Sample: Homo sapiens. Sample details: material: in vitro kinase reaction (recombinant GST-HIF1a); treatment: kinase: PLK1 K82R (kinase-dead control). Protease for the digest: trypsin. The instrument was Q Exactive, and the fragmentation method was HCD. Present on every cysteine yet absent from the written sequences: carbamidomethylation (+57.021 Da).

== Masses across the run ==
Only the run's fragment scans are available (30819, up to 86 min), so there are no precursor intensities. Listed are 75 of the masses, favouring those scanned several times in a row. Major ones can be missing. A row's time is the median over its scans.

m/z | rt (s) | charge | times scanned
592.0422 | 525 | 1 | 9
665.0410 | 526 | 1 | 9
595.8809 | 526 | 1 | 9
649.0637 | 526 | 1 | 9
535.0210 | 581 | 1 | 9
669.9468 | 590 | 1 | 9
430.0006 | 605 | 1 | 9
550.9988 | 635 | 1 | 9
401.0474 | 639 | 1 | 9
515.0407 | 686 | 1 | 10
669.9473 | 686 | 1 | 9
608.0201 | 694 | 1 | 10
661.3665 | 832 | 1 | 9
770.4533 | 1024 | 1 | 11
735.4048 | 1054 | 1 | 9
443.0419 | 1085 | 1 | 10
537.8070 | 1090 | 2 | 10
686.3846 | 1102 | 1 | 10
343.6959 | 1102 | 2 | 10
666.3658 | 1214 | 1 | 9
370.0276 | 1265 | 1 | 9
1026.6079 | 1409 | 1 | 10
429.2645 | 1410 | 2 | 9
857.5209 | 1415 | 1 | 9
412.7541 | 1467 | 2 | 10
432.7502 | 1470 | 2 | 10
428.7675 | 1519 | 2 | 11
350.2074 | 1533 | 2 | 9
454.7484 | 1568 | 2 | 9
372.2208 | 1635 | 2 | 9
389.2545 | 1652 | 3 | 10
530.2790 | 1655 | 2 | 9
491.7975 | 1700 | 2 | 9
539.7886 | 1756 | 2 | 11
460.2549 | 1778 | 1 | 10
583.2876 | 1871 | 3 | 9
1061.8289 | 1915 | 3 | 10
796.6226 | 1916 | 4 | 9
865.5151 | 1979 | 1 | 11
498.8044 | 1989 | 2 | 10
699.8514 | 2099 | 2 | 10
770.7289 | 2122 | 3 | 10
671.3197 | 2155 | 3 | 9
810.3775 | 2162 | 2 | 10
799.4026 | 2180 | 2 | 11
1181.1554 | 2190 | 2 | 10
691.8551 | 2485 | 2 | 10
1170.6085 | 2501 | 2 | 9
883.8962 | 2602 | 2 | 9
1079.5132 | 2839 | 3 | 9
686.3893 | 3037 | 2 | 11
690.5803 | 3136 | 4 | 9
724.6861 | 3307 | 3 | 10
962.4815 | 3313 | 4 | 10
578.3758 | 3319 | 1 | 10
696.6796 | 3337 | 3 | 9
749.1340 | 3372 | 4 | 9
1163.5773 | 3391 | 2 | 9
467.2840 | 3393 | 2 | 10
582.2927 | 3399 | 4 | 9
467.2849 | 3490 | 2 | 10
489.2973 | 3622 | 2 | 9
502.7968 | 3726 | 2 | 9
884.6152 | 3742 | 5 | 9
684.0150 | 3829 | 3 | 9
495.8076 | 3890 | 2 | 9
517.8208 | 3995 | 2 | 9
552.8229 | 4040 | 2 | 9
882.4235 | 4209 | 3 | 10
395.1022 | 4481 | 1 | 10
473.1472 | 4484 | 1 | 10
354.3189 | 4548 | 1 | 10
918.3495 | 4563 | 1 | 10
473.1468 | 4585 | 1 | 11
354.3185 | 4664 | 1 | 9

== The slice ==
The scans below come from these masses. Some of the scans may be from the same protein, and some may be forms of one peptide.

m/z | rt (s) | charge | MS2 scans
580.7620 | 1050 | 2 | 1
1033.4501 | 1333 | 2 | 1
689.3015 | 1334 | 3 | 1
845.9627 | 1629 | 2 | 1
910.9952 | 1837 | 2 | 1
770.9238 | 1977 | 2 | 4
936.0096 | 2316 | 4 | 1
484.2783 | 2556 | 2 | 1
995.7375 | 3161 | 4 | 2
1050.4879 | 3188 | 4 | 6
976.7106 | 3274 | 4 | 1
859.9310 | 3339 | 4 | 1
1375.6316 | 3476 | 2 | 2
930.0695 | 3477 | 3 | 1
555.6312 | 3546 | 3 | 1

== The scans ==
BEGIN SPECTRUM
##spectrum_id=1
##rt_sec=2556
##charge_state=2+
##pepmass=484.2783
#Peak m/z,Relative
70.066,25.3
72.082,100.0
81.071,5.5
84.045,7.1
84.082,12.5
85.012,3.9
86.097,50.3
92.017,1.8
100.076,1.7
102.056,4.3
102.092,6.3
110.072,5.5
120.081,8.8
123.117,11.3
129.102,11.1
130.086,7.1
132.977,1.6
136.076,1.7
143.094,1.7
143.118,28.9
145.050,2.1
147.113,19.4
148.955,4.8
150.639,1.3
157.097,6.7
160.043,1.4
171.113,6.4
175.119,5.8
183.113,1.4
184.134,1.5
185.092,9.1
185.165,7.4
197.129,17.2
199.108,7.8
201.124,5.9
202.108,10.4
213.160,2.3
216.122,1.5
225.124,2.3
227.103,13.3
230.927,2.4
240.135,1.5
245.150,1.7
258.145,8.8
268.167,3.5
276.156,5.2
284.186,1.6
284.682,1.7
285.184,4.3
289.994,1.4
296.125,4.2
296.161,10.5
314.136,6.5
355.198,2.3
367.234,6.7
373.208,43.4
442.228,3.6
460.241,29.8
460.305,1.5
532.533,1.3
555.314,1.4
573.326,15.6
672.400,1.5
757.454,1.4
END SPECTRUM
Matched peaks:
70.066 imm(P)
72.082 imm(V)
84.045 a1
84.082 imm(K-NH3)
86.097 imm(L/I)
102.056 imm(E)
129.102 y1-H2O
130.086 y1-NH3
143.118 internal AV-CO
147.113 y1
157.097 internal SP-CO
171.113 internal AV
183.113 internal IS-H2O
185.092 internal SP
185.165 internal VI-CO
197.129 a2
199.108 internal PE-CO
201.124 internal IS
213.160 internal VI
225.124 b2
227.103 internal PE
258.145 y2-H2O
268.167 a3
276.156 y2
296.125 internal SPE-H2O
296.161 b3
314.136 internal SPE
355.198 y3-H2O
373.208 y3
442.228 y4-H2O
460.241 y4
555.314 y5-H2O
573.326 y5
672.400 y6
First choice: [Gln->pyro-Glu]-QLAVISPEK (very high, 99%)

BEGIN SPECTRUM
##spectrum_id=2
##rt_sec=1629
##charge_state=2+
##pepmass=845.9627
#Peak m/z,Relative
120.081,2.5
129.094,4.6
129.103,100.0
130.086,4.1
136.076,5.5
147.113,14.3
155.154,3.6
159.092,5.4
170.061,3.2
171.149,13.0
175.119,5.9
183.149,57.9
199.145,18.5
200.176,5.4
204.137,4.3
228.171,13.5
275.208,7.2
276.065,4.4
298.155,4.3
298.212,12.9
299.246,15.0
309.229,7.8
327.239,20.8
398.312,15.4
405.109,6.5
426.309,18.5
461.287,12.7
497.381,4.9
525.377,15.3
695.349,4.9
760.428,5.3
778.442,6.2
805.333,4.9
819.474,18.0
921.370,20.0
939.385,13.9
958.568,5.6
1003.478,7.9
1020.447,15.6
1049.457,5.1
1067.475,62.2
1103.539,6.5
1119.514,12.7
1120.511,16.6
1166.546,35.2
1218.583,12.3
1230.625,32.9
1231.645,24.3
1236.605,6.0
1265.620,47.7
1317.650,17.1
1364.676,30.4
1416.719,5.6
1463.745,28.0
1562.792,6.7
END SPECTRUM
Matched peaks:
129.103 y1-H2O
130.086 y1-NH3
147.113 y1
159.092 imm(W)
171.149 internal VV-CO
199.145 internal VV
200.176 a2
228.171 b2
275.208 y2
298.212 internal VVV
299.246 a3
309.229 b3-H2O
327.239 b3
398.312 a4
426.309 b4
461.287 y3
497.381 a5
525.377 b5
1049.457 y8-H2O
1067.475 y8
1166.546 y9
1230.625 b11
1265.620 y10
1364.676 y11
1416.719 b12
1463.745 y12
First choice: KVVVVVPNEEDWKK + a sodium ion in place of a proton (+21.982 Da) (site open) (high, 90%)

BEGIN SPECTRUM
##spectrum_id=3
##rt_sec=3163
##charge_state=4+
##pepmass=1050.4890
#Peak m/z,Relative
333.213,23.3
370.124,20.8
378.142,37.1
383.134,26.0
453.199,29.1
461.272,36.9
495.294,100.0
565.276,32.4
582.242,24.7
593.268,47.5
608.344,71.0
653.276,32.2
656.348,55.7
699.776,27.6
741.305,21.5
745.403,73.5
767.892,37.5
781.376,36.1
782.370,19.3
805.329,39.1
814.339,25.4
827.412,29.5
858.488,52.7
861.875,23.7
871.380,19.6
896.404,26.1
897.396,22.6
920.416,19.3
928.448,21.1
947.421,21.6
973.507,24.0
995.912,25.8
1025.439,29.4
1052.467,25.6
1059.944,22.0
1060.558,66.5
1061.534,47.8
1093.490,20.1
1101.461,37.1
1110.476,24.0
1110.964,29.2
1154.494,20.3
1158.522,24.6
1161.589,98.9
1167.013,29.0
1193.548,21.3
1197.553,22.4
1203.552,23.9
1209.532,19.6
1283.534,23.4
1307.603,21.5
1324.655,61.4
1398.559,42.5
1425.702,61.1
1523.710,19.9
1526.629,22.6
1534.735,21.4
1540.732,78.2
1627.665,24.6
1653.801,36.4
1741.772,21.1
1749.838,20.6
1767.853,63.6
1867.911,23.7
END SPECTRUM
Matched peaks:
333.213 y3
378.142 internal S[Phospho]PL
383.134 b3
453.199 internal PPEE
461.272 y4
495.294 b5-H3PO4
565.276 a5
582.242 internal PPEEE
593.268 b5
608.344 y5
653.276 internal PPEEEA
745.403 y6
827.412 y14++
858.488 y7
973.507 y8
995.912 b17++
1059.944 b18++
1060.558 y9
1101.461 b19-H2O++
1110.476 b19++
1161.589 y10
1167.013 b20++
1324.655 y11
1425.702 y12
1523.710 y13-NH3
1540.732 y13
1653.801 y14
1749.838 y15-H2O
1767.853 y15
First choice: SKS[Phospho]PLPPEEEAKDEEEDQTLVNLDTYTSDLHFQVSK (high, 85%); or S[Phospho]KSPLPPEEEAKDEEEDQTLVNLDTYTSDLHFQVSK (very low, 10%)
The peaks do not settle the modification site.

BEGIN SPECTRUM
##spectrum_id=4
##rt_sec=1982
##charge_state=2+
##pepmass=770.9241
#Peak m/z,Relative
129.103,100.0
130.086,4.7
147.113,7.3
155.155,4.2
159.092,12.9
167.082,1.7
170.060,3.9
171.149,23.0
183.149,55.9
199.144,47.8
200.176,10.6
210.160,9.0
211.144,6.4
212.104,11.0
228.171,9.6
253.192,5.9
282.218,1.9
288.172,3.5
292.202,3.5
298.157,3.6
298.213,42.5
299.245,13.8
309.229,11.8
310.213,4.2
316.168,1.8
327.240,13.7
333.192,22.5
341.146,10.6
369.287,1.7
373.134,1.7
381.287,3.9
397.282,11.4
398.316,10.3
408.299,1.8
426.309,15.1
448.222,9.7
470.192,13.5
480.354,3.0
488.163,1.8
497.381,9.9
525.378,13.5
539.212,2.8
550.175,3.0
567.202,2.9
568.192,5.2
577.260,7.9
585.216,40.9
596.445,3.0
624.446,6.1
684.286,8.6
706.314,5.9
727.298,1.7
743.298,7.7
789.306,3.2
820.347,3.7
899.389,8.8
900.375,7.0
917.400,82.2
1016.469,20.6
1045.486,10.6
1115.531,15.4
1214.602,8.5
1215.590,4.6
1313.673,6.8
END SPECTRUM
Against scan 2, this peptide measures about 150.08 Da lighter. Shared peaks include scan 2's b2, b3, b4, b5 and y1. Moved by the same mass: that scan's y8 to 917.400 (y7 here), y9 to 1016.469 (y8 here), y10 to 1115.531 (y9 here), y11 to 1214.602 (y10 here), y12 to 1313.673 (y11 here).
Matched peaks:
129.103 y1-H2O
130.086 y1-NH3
147.113 y1
159.092 imm(W)
171.149 internal VV-CO
199.144 internal VV
200.176 a2
210.160 b2-H2O
211.144 b2-NH3
212.104 internal PN
228.171 b2
298.213 internal VVV
299.245 a3
309.229 b3-H2O
310.213 b3-NH3
316.168 y2-NH3
327.240 b3
333.192 y2
341.146 internal PNE
373.134 internal NEE
397.282 internal VVVV
398.316 a4
408.299 b4-H2O
426.309 b4
448.222 y3
470.192 internal PNEE
488.163 internal NEED
497.381 a5
525.378 b5
577.260 y4
585.216 internal PNEED
624.446 b6
706.314 y5
820.347 y6
899.389 y7-H2O
900.375 y7-NH3
917.400 y7
1016.469 y8
1115.531 y9
1214.602 y10
1313.673 y11
First choice: KVVVVVPNEEDWK (very high, 99%)

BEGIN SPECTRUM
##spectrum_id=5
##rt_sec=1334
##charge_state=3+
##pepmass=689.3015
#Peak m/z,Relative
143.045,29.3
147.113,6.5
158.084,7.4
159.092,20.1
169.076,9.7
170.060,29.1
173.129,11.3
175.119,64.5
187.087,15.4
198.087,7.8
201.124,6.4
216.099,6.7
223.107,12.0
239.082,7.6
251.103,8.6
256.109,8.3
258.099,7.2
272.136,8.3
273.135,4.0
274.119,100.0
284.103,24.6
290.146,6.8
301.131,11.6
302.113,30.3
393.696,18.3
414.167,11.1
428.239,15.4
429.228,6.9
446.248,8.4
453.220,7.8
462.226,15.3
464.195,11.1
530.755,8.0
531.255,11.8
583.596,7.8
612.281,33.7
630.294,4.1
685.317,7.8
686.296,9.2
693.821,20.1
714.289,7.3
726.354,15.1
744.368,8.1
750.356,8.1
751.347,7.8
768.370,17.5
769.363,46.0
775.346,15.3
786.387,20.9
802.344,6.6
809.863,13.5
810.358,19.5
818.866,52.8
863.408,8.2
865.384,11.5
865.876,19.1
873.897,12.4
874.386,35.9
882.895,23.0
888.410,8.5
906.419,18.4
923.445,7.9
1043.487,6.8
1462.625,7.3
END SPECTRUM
Matched peaks:
159.092 imm(W)
175.119 y1
198.087 internal QS-H2O
216.099 internal QS
223.107 internal SY-CO
251.103 internal SY
272.136 y2-H2O
273.135 internal YH-CO
274.119 a2
284.103 b2-H2O
290.146 y2
301.131 internal YH
302.113 b2
393.696 y6++
414.167 internal SYY
428.239 y3-H2O
446.248 y3
453.220 y7-H2O++
462.226 y7++
464.195 internal YYH
530.755 y8++
612.281 y9++
693.821 y10++
768.370 y6-H2O
769.363 y6-NH3
775.346 y11++
786.387 y6
809.863 y12-H2O++
810.358 y12-NH3++
818.866 y12++
873.897 y13-H2O++
874.386 y13-NH3++
882.895 y13++
906.419 y7-NH3
923.445 y7
1043.487 y8-NH3
First choice: DWQSYYYHHPQDRDR (very high, 99%)

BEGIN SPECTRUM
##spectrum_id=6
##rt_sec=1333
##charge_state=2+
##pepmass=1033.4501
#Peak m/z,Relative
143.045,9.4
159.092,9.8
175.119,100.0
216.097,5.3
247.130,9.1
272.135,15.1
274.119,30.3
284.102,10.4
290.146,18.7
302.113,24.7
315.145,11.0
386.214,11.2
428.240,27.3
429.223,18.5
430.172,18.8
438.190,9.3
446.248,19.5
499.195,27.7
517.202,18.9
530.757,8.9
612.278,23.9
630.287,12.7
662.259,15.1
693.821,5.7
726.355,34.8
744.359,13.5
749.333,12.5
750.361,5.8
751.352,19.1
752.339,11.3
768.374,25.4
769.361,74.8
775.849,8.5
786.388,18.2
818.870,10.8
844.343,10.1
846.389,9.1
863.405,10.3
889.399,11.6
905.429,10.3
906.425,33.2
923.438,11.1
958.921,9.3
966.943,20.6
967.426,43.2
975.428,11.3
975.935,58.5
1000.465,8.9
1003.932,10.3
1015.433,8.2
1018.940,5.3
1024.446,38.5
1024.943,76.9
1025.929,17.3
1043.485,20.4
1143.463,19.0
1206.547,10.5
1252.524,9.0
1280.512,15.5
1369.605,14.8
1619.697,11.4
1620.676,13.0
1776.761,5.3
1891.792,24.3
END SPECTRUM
The same neutral mass as scan 5, in a different charge state and at about the same time. Recurring here: scan 5's y2, y3, y6, y7, y8++, y9++, y10++ and y12++.
Matched peaks:
159.092 imm(W)
175.119 y1
216.097 internal QS
272.135 y2-H2O
274.119 a2
284.102 b2-H2O
290.146 y2
302.113 b2
315.145 internal WQ
428.240 y3-H2O
429.223 y3-NH3
430.172 b3
438.190 internal YHH
446.248 y3
499.195 b4-H2O
517.202 b4
530.757 y8++
612.278 y9++
662.259 b5-H2O
693.821 y10++
768.374 y6-H2O
769.361 y6-NH3
786.388 y6
818.870 y12++
905.429 y7-H2O
906.425 y7-NH3
923.438 y7
966.943 y14-H2O++
967.426 y14-NH3++
975.935 y14++
1024.446 p-H2O++
1024.943 p-NH3++
1043.485 y8-NH3
1143.463 b8
1206.547 y9-NH3
1252.524 a9
1280.512 b9
1369.605 y10-NH3
1619.697 y12-NH3
1620.676 b12
1776.761 b13
1891.792 b14
First choice: DWQSYYYHHPQDRDR (very high, 99%)

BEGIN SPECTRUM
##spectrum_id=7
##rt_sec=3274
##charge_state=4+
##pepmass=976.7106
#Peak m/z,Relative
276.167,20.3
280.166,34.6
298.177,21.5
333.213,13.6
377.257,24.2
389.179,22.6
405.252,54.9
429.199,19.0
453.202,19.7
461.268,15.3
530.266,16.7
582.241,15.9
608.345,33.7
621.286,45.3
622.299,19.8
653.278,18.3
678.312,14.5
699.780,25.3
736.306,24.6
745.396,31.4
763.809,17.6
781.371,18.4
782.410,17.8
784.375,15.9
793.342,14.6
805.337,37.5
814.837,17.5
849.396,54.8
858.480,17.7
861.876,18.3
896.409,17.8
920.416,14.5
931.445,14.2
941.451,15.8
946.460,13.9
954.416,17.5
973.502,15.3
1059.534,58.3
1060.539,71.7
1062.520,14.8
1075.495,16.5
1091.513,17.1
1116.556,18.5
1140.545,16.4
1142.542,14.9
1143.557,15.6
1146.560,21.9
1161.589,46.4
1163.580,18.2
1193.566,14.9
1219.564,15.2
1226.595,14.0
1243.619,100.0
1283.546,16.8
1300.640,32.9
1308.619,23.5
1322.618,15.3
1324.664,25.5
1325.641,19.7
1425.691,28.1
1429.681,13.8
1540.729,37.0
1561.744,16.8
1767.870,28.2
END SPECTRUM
Relative to scan 3, this peptide measures about 295.11 Da lighter. Recurring here: scan 3's y7, y8, y9, y10, y11, y12, y13 and y15.
Matched peaks:
280.166 b3-H2O
298.177 b3
333.213 y3
405.252 internal PLPP
461.268 y4
582.241 internal PPEEE
608.345 y5
653.278 internal PPEEEA
745.396 y6
858.480 y7
954.416 b17-NH3++
973.502 y8
1060.539 y9
1143.557 y10-H2O
1161.589 y10
1193.566 b11
1322.618 b12
1324.664 y11
1425.691 y12
1540.729 y13
1767.870 y15
First choice: SPLPPEEEAKDEEEDQTLVNLDTYTSDLHFQVSK (high, 90%)

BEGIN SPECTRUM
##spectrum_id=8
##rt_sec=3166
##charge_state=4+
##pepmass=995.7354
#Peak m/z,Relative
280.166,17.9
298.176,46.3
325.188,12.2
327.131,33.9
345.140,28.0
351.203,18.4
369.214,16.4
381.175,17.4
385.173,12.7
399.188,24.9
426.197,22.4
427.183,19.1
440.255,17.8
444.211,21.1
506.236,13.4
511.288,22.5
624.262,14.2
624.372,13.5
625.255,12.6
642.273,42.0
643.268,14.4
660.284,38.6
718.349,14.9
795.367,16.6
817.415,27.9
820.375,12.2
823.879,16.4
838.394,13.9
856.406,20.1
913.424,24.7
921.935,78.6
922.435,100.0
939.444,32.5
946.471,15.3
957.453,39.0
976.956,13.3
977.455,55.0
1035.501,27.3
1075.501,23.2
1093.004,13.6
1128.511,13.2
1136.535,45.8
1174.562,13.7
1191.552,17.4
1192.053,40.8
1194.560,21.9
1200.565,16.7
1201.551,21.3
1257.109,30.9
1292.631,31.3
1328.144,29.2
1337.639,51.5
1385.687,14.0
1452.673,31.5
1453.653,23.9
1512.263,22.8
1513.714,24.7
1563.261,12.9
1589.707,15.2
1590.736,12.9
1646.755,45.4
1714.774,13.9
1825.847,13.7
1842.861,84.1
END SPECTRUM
Matched peaks:
280.166 internal PVT-H2O
298.176 internal PVT
325.188 internal VQP
327.131 b3-H2O
345.140 b3
369.214 internal VTPA
426.197 b4-H2O
427.183 b4-NH3
440.255 internal PASLA
444.211 b4
506.236 internal PVGHD
511.288 internal PASLAA
642.273 b6-H2O
643.268 b6-NH3
660.284 b6
718.349 y6
795.367 y13++
817.415 y7
823.879 y14++
838.394 y22+++
856.406 b8
913.424 y16-NH3++
921.935 y16++
922.435 y16++ isotope
939.444 b9-H2O
946.471 y8
957.453 b9
976.956 y17-H2O++
977.455 y17-NH3++
1035.501 y18++
1075.501 y9
1093.004 y19++
1136.535 y20++
1174.562 y10
1191.552 y21-H2O++
1192.053 y21-NH3++
1194.560 b12-H2O
1200.565 y21++
1257.109 y22++
1292.631 y23++
1328.144 y24++
1337.639 y11
1452.673 y12
1512.263 y28++
1589.707 y13
1646.755 y14
1825.847 y16-NH3
1842.861 y16
First choice: QDTVSEPVTPASLAALQSDVQPVGHDYVEEVRNDEGK (very high, 99%)

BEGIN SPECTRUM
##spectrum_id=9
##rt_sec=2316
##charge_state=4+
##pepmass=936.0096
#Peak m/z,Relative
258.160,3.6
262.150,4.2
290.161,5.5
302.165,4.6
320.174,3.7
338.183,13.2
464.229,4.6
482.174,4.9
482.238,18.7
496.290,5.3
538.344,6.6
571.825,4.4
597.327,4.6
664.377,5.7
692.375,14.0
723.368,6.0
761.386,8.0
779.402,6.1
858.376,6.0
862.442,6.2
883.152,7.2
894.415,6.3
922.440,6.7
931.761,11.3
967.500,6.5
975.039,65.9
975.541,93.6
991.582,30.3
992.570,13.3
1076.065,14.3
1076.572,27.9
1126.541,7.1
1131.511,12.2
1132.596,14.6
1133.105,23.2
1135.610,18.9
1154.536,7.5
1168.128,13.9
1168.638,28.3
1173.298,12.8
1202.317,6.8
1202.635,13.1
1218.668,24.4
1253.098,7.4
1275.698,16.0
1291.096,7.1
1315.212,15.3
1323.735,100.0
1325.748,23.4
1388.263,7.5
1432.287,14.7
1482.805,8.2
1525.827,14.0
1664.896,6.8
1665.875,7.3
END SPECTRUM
Matched peaks:
320.174 b3-H2O
338.183 b3
464.229 b5-H2O
482.238 b5
496.290 y8++
538.344 y4
664.377 a7
692.375 b7
761.386 b8-H2O
779.402 b8
862.442 b9-H2O
931.761 p-NH3++++
967.500 b10
975.039 y16++
975.541 y16++ isotope
991.582 y8
1076.065 y18++
1076.572 y18++ isotope
1132.596 y19++
1133.105 y19++ isotope
1135.610 b22-H2O++
1168.128 y20++
1168.638 y20++ isotope
1218.668 y21++
1315.212 y23-NH3++
1323.735 y23++
1664.896 y14
First choice: HSISGPISTSKPLTALSDKRPNYGEIPVQEHLLR (high, 90%)

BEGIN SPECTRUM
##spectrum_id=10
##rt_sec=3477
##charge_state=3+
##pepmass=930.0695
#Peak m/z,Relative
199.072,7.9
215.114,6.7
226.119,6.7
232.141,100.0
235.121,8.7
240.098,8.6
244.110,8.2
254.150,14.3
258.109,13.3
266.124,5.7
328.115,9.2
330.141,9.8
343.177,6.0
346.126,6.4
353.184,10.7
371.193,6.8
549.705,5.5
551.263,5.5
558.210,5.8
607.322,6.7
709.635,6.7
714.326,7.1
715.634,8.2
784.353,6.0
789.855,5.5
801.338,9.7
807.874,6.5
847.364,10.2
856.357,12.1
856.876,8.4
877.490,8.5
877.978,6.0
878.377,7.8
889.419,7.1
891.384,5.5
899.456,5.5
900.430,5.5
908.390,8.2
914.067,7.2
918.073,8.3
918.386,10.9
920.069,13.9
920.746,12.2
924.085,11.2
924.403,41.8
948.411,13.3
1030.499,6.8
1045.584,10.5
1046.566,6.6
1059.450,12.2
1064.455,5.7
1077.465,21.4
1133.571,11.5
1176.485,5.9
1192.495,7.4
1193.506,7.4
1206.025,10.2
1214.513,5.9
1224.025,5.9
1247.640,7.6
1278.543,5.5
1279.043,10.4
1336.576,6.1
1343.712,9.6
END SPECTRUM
Matched peaks:
215.114 y2-NH3
226.119 internal PQ
232.141 y2
244.110 internal GW
330.141 y3-NH3
343.177 b3
551.263 y5
714.326 y6
789.855 b14-H2O++
801.338 y7
847.364 b15-H2O++
856.357 b15++
924.403 p-NH3+++
948.411 y8
1059.450 y9-H2O
1064.455 y18-NH3++
1077.465 y9
1192.495 y10
1193.506 y10 isotope
1214.513 y21-H2O++
1279.043 b22++
1336.576 y23-NH3++
First choice: VGWSVDFSRPQLGEDEFSYGFDGR and a calcium ion in place of two protons (+37.947 Da), position not fixed by the fragments (low, 40%)

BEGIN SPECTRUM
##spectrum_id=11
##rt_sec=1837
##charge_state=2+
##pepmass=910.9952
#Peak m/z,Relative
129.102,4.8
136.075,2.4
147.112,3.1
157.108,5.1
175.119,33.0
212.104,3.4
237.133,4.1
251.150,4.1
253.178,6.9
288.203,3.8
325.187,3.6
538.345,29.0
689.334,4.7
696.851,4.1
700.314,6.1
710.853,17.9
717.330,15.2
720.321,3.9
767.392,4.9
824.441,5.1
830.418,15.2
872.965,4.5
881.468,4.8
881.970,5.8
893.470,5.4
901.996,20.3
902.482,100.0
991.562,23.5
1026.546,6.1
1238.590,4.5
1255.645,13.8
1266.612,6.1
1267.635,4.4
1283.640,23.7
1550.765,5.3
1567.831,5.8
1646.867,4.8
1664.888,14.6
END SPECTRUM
Against scan 9, the neutral mass is about 1920.03 Da lighter. Recurring here: scan 9's y4, y8 and y14.
Matched peaks:
136.075 imm(Y)
157.108 y1-H2O
175.119 y1
212.104 internal PN
237.133 b2-NH3
251.150 internal HL
288.203 y2
325.187 internal PVQ
538.345 y4
689.334 a6
700.314 b6-NH3
710.853 b12++
717.330 b6
767.392 b13++
824.441 y14-NH3++
830.418 b7
901.996 p-H2O++
902.482 p-NH3++
991.562 y8
1026.546 b9
1255.645 a11
1266.612 b11-NH3
1283.640 b11
1567.831 y13
1646.867 b14
1664.888 y14
First choice: RPNYGEIPVQEHLLR (very high, 99%)

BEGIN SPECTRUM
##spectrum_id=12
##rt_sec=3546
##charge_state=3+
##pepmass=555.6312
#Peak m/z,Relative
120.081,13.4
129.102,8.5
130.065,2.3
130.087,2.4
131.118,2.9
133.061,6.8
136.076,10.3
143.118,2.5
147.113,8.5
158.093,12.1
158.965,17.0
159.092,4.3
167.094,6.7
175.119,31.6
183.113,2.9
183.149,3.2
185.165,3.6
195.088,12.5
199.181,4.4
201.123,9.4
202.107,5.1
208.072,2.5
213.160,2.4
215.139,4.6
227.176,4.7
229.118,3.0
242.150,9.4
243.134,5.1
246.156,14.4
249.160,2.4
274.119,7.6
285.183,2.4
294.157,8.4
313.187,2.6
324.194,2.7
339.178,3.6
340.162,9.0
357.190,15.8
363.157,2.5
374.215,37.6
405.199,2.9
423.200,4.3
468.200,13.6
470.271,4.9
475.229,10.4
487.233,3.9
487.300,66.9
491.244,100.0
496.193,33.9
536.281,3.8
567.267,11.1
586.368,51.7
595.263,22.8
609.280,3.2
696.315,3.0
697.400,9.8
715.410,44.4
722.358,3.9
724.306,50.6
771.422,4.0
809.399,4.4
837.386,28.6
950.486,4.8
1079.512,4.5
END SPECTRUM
Matched peaks:
158.093 y1-NH3
159.092 imm(W)
167.094 internal GH-CO
175.119 y1
185.165 internal VL-CO
195.088 internal GH
199.181 internal LL-CO
201.123 internal VE-CO
213.160 internal VL
215.139 internal EL-CO
227.176 internal LL
229.118 internal VE
242.150 internal LQ
243.134 internal EL
246.156 y2
274.119 a2
294.157 internal GHV
313.187 internal LQA
357.190 y3-NH3
374.215 y3
423.200 internal GHVE
468.200 a4
470.271 y4-NH3
487.300 y4
496.193 b4
567.267 a5
586.368 y5
595.263 b5
696.315 a6
697.400 y6-H2O
715.410 y6
724.306 b6
809.399 a7
837.386 b7
1079.512 b9
First choice: DWGHVELLEVLQAR (very high, 99%)

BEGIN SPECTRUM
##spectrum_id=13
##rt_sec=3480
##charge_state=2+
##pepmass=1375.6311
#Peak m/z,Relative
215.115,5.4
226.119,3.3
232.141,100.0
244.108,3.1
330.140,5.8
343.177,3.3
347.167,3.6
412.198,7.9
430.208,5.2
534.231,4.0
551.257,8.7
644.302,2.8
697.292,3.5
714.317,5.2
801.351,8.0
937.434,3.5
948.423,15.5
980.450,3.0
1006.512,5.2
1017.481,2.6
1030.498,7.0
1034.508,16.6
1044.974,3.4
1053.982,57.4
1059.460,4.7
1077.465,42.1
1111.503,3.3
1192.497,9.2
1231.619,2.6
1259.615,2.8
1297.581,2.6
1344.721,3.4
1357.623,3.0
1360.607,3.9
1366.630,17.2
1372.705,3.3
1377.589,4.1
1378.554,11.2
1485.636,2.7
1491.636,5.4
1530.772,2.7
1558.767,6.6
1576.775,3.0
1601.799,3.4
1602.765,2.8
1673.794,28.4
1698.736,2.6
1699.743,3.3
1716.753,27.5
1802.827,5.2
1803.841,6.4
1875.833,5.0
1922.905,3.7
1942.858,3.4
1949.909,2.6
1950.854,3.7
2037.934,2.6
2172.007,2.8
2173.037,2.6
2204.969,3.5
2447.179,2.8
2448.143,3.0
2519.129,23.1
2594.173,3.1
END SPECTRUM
Matched peaks:
215.115 y2-NH3
226.119 internal PQ
232.141 y2
244.108 internal GW
330.140 y3-NH3
343.177 b3
347.167 y3
412.198 b4-H2O
430.208 b4
534.231 y5-NH3
551.257 y5
644.302 b6
697.292 y6-NH3
714.317 y6
801.351 y7
948.423 y8
980.450 y17++
1006.512 a9
1017.481 b9-NH3
1034.508 b9
1044.974 y18-H2O++
1053.982 y18++
1059.460 y9-H2O
1077.465 y9
1111.503 y19++
1192.497 y10
1231.619 a11
1259.615 b11
1297.581 y22++
1366.630 p-H2O++
1372.705 b12
1378.554 y12
1491.636 y13
1530.772 a14
1558.767 b14
1673.794 b15
1698.736 y15-H2O
1699.743 y15-NH3
1716.753 y15
1802.827 b16
1803.841 b16 isotope
1942.858 y17-NH3
1949.909 b17
2204.969 y19-NH3
2519.129 b22
2594.173 y22
First choice: VGWSVDFSRPQLGEDEFSYGFDGR (very high, 99%)

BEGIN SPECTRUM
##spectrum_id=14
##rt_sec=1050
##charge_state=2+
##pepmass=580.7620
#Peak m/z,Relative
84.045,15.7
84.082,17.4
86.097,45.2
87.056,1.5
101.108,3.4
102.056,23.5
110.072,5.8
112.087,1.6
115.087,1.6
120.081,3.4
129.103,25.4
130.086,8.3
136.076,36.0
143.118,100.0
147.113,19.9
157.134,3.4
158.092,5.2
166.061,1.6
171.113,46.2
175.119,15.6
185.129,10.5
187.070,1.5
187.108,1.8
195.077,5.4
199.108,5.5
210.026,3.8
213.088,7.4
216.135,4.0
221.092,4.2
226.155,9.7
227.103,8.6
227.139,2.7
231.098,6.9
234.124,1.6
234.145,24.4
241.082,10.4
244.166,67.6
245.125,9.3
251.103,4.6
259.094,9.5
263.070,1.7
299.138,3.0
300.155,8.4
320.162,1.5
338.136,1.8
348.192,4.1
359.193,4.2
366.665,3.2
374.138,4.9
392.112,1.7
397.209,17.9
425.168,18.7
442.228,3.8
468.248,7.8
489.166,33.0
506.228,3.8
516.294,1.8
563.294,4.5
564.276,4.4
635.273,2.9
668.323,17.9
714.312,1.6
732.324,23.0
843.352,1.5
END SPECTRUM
Matched peaks:
84.045 imm(E-H2O)
84.082 imm(K-NH3)
86.097 imm(L/I)
101.108 imm(K)
102.056 imm(E)
129.103 y1-H2O
130.086 y1-NH3
143.118 a2
147.113 y1
171.113 b2
199.108 internal EP-CO
213.088 internal DP
226.155 y2-H2O
227.103 internal EP
227.139 y2-NH3
231.098 internal EE-CO
241.082 internal EE-H2O
244.166 y2
259.094 internal EE
263.070 internal M[Oxidation]D
300.155 b3
359.193 y3
366.665 y6++
374.138 internal PEM[Oxidation]
392.112 internal EM[Oxidation]D
442.228 y4-CH4SO
489.166 internal PEM[Oxidation]D
506.228 y4
635.273 y5
668.323 y6-CH4SO
714.312 y6-H2O
732.324 y6
843.352 y7-H2O
First choice: GLEEPEM[Oxidation]DPK (very high, 99%)

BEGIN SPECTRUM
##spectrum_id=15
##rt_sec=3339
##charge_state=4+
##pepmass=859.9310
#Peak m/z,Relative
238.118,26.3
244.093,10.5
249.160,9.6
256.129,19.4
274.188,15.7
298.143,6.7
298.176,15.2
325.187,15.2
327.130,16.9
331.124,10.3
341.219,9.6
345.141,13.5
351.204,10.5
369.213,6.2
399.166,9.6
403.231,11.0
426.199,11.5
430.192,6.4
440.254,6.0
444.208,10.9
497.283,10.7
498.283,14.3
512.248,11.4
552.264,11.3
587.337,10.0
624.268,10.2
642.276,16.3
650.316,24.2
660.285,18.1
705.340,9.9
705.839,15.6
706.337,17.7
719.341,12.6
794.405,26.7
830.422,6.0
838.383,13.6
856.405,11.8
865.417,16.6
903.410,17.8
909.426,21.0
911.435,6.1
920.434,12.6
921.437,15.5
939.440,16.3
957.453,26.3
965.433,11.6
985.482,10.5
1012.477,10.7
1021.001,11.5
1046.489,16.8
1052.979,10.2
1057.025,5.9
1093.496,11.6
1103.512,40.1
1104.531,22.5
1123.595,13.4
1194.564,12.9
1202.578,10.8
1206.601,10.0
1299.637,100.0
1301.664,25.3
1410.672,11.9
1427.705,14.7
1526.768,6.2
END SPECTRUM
Compared with scan 8, the neutral mass is about 543.22 Da lighter. Shared peaks include scan 8's b3, b4, b6, b8 and b9. Shifted by that mass, divided by the ion's charge: scan 8's y11 to 794.405 (y6 here), y13 to 1046.489 (y8 here), y14 to 1103.512 (y9 here), y14++ to 552.264 (y9++ here), y16 to 1299.637 (y11 here).
Matched peaks:
238.118 internal PAS-H2O
244.093 b2
256.129 internal PAS
274.188 y2
298.176 internal PVT
325.187 internal VQP
327.130 b3-H2O
331.124 internal QSD
345.141 b3
369.213 internal VTPA
403.231 y3
426.199 b4-H2O
430.192 internal QSDV
440.254 internal PASLA
444.208 b4
552.264 y9++
642.276 b6-H2O
650.316 y11++
660.285 b6
705.340 y12-H2O++
705.839 y12-NH3++
706.337 y12-NH3++ isotope
794.405 y6
856.405 b8
909.426 y7
920.434 y16-NH3++
939.440 b9-H2O
957.453 b9
985.482 y17++
1012.477 y18-NH3++
1021.001 y18++
1046.489 y8
1103.512 y9
1194.564 b12-H2O
1202.578 y10
1299.637 y11
1410.672 y12-NH3
1427.705 y12
1526.768 y13
First choice: QDTVSEPVTPASLAALQSDVQPVGHDYVEEVR (high, 95%)

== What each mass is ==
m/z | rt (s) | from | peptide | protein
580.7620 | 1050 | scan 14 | GLEEPEM[Oxidation]DPK | HNRNPUL2
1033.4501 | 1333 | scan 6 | DWQSYYYHHPQDRDR | HNRNPUL2
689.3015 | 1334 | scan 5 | DWQSYYYHHPQDRDR | HNRNPUL2
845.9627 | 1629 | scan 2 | KVVVVVPNEEDWKK and a sodium ion in place of a proton (+21.982 Da), position not fixed by the fragments | HNRNPUL2
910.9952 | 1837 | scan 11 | RPNYGEIPVQEHLLR | SPECC1L
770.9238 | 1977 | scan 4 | KVVVVVPNEEDWK | HNRNPUL2
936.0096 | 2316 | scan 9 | HSISGPISTSKPLTALSDKRPNYGEIPVQEHLLR | SPECC1L
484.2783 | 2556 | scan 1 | [Gln->pyro-Glu]-QLAVISPEK | ZFR
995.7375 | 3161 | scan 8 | QDTVSEPVTPASLAALQSDVQPVGHDYVEEVRNDEGK | ZFR
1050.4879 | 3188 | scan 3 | SKS[Phospho]PLPPEEEAKDEEEDQTLVNLDTYTSDLHFQVSK (site uncertain) | HNRNPUL2
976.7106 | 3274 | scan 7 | SPLPPEEEAKDEEEDQTLVNLDTYTSDLHFQVSK | HNRNPUL2
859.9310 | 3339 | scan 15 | QDTVSEPVTPASLAALQSDVQPVGHDYVEEVR | ZFR
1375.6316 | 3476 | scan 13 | VGWSVDFSRPQLGEDEFSYGFDGR | HNRNPUL2
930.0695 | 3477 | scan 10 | VGWSVDFSRPQLGEDEFSYGFDGR + a calcium ion in place of two protons (+37.947 Da) (site open) (only a guess) | HNRNPUL2, if the peptide is right
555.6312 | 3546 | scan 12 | DWGHVELLEVLQAR | POLRMT

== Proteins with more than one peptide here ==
- Scans 1, 8 and 15: 3 peptides of Zinc finger RNA-binding protein (ZFR, Q96KR1). These scans cover residues 542-578 and 831-839 of its 1074 residues.
- Scans 2, 3, 4, 5, 6, 7, 13 and 14: 7 peptides of Heterogeneous nuclear ribonucleoprotein U-like protein 2 (HNRNPUL2, Q1KMD3). These scans cover residues 226-261, 316-339, 497-506, 558-571 and 721-735 of its 747 residues. Scan 10 may belong here too.
- Scans 9 and 11: 2 peptides of Cytospin-A (SPECC1L, Q69YQ0). These scans cover residues 886-919 of its 1117 residues.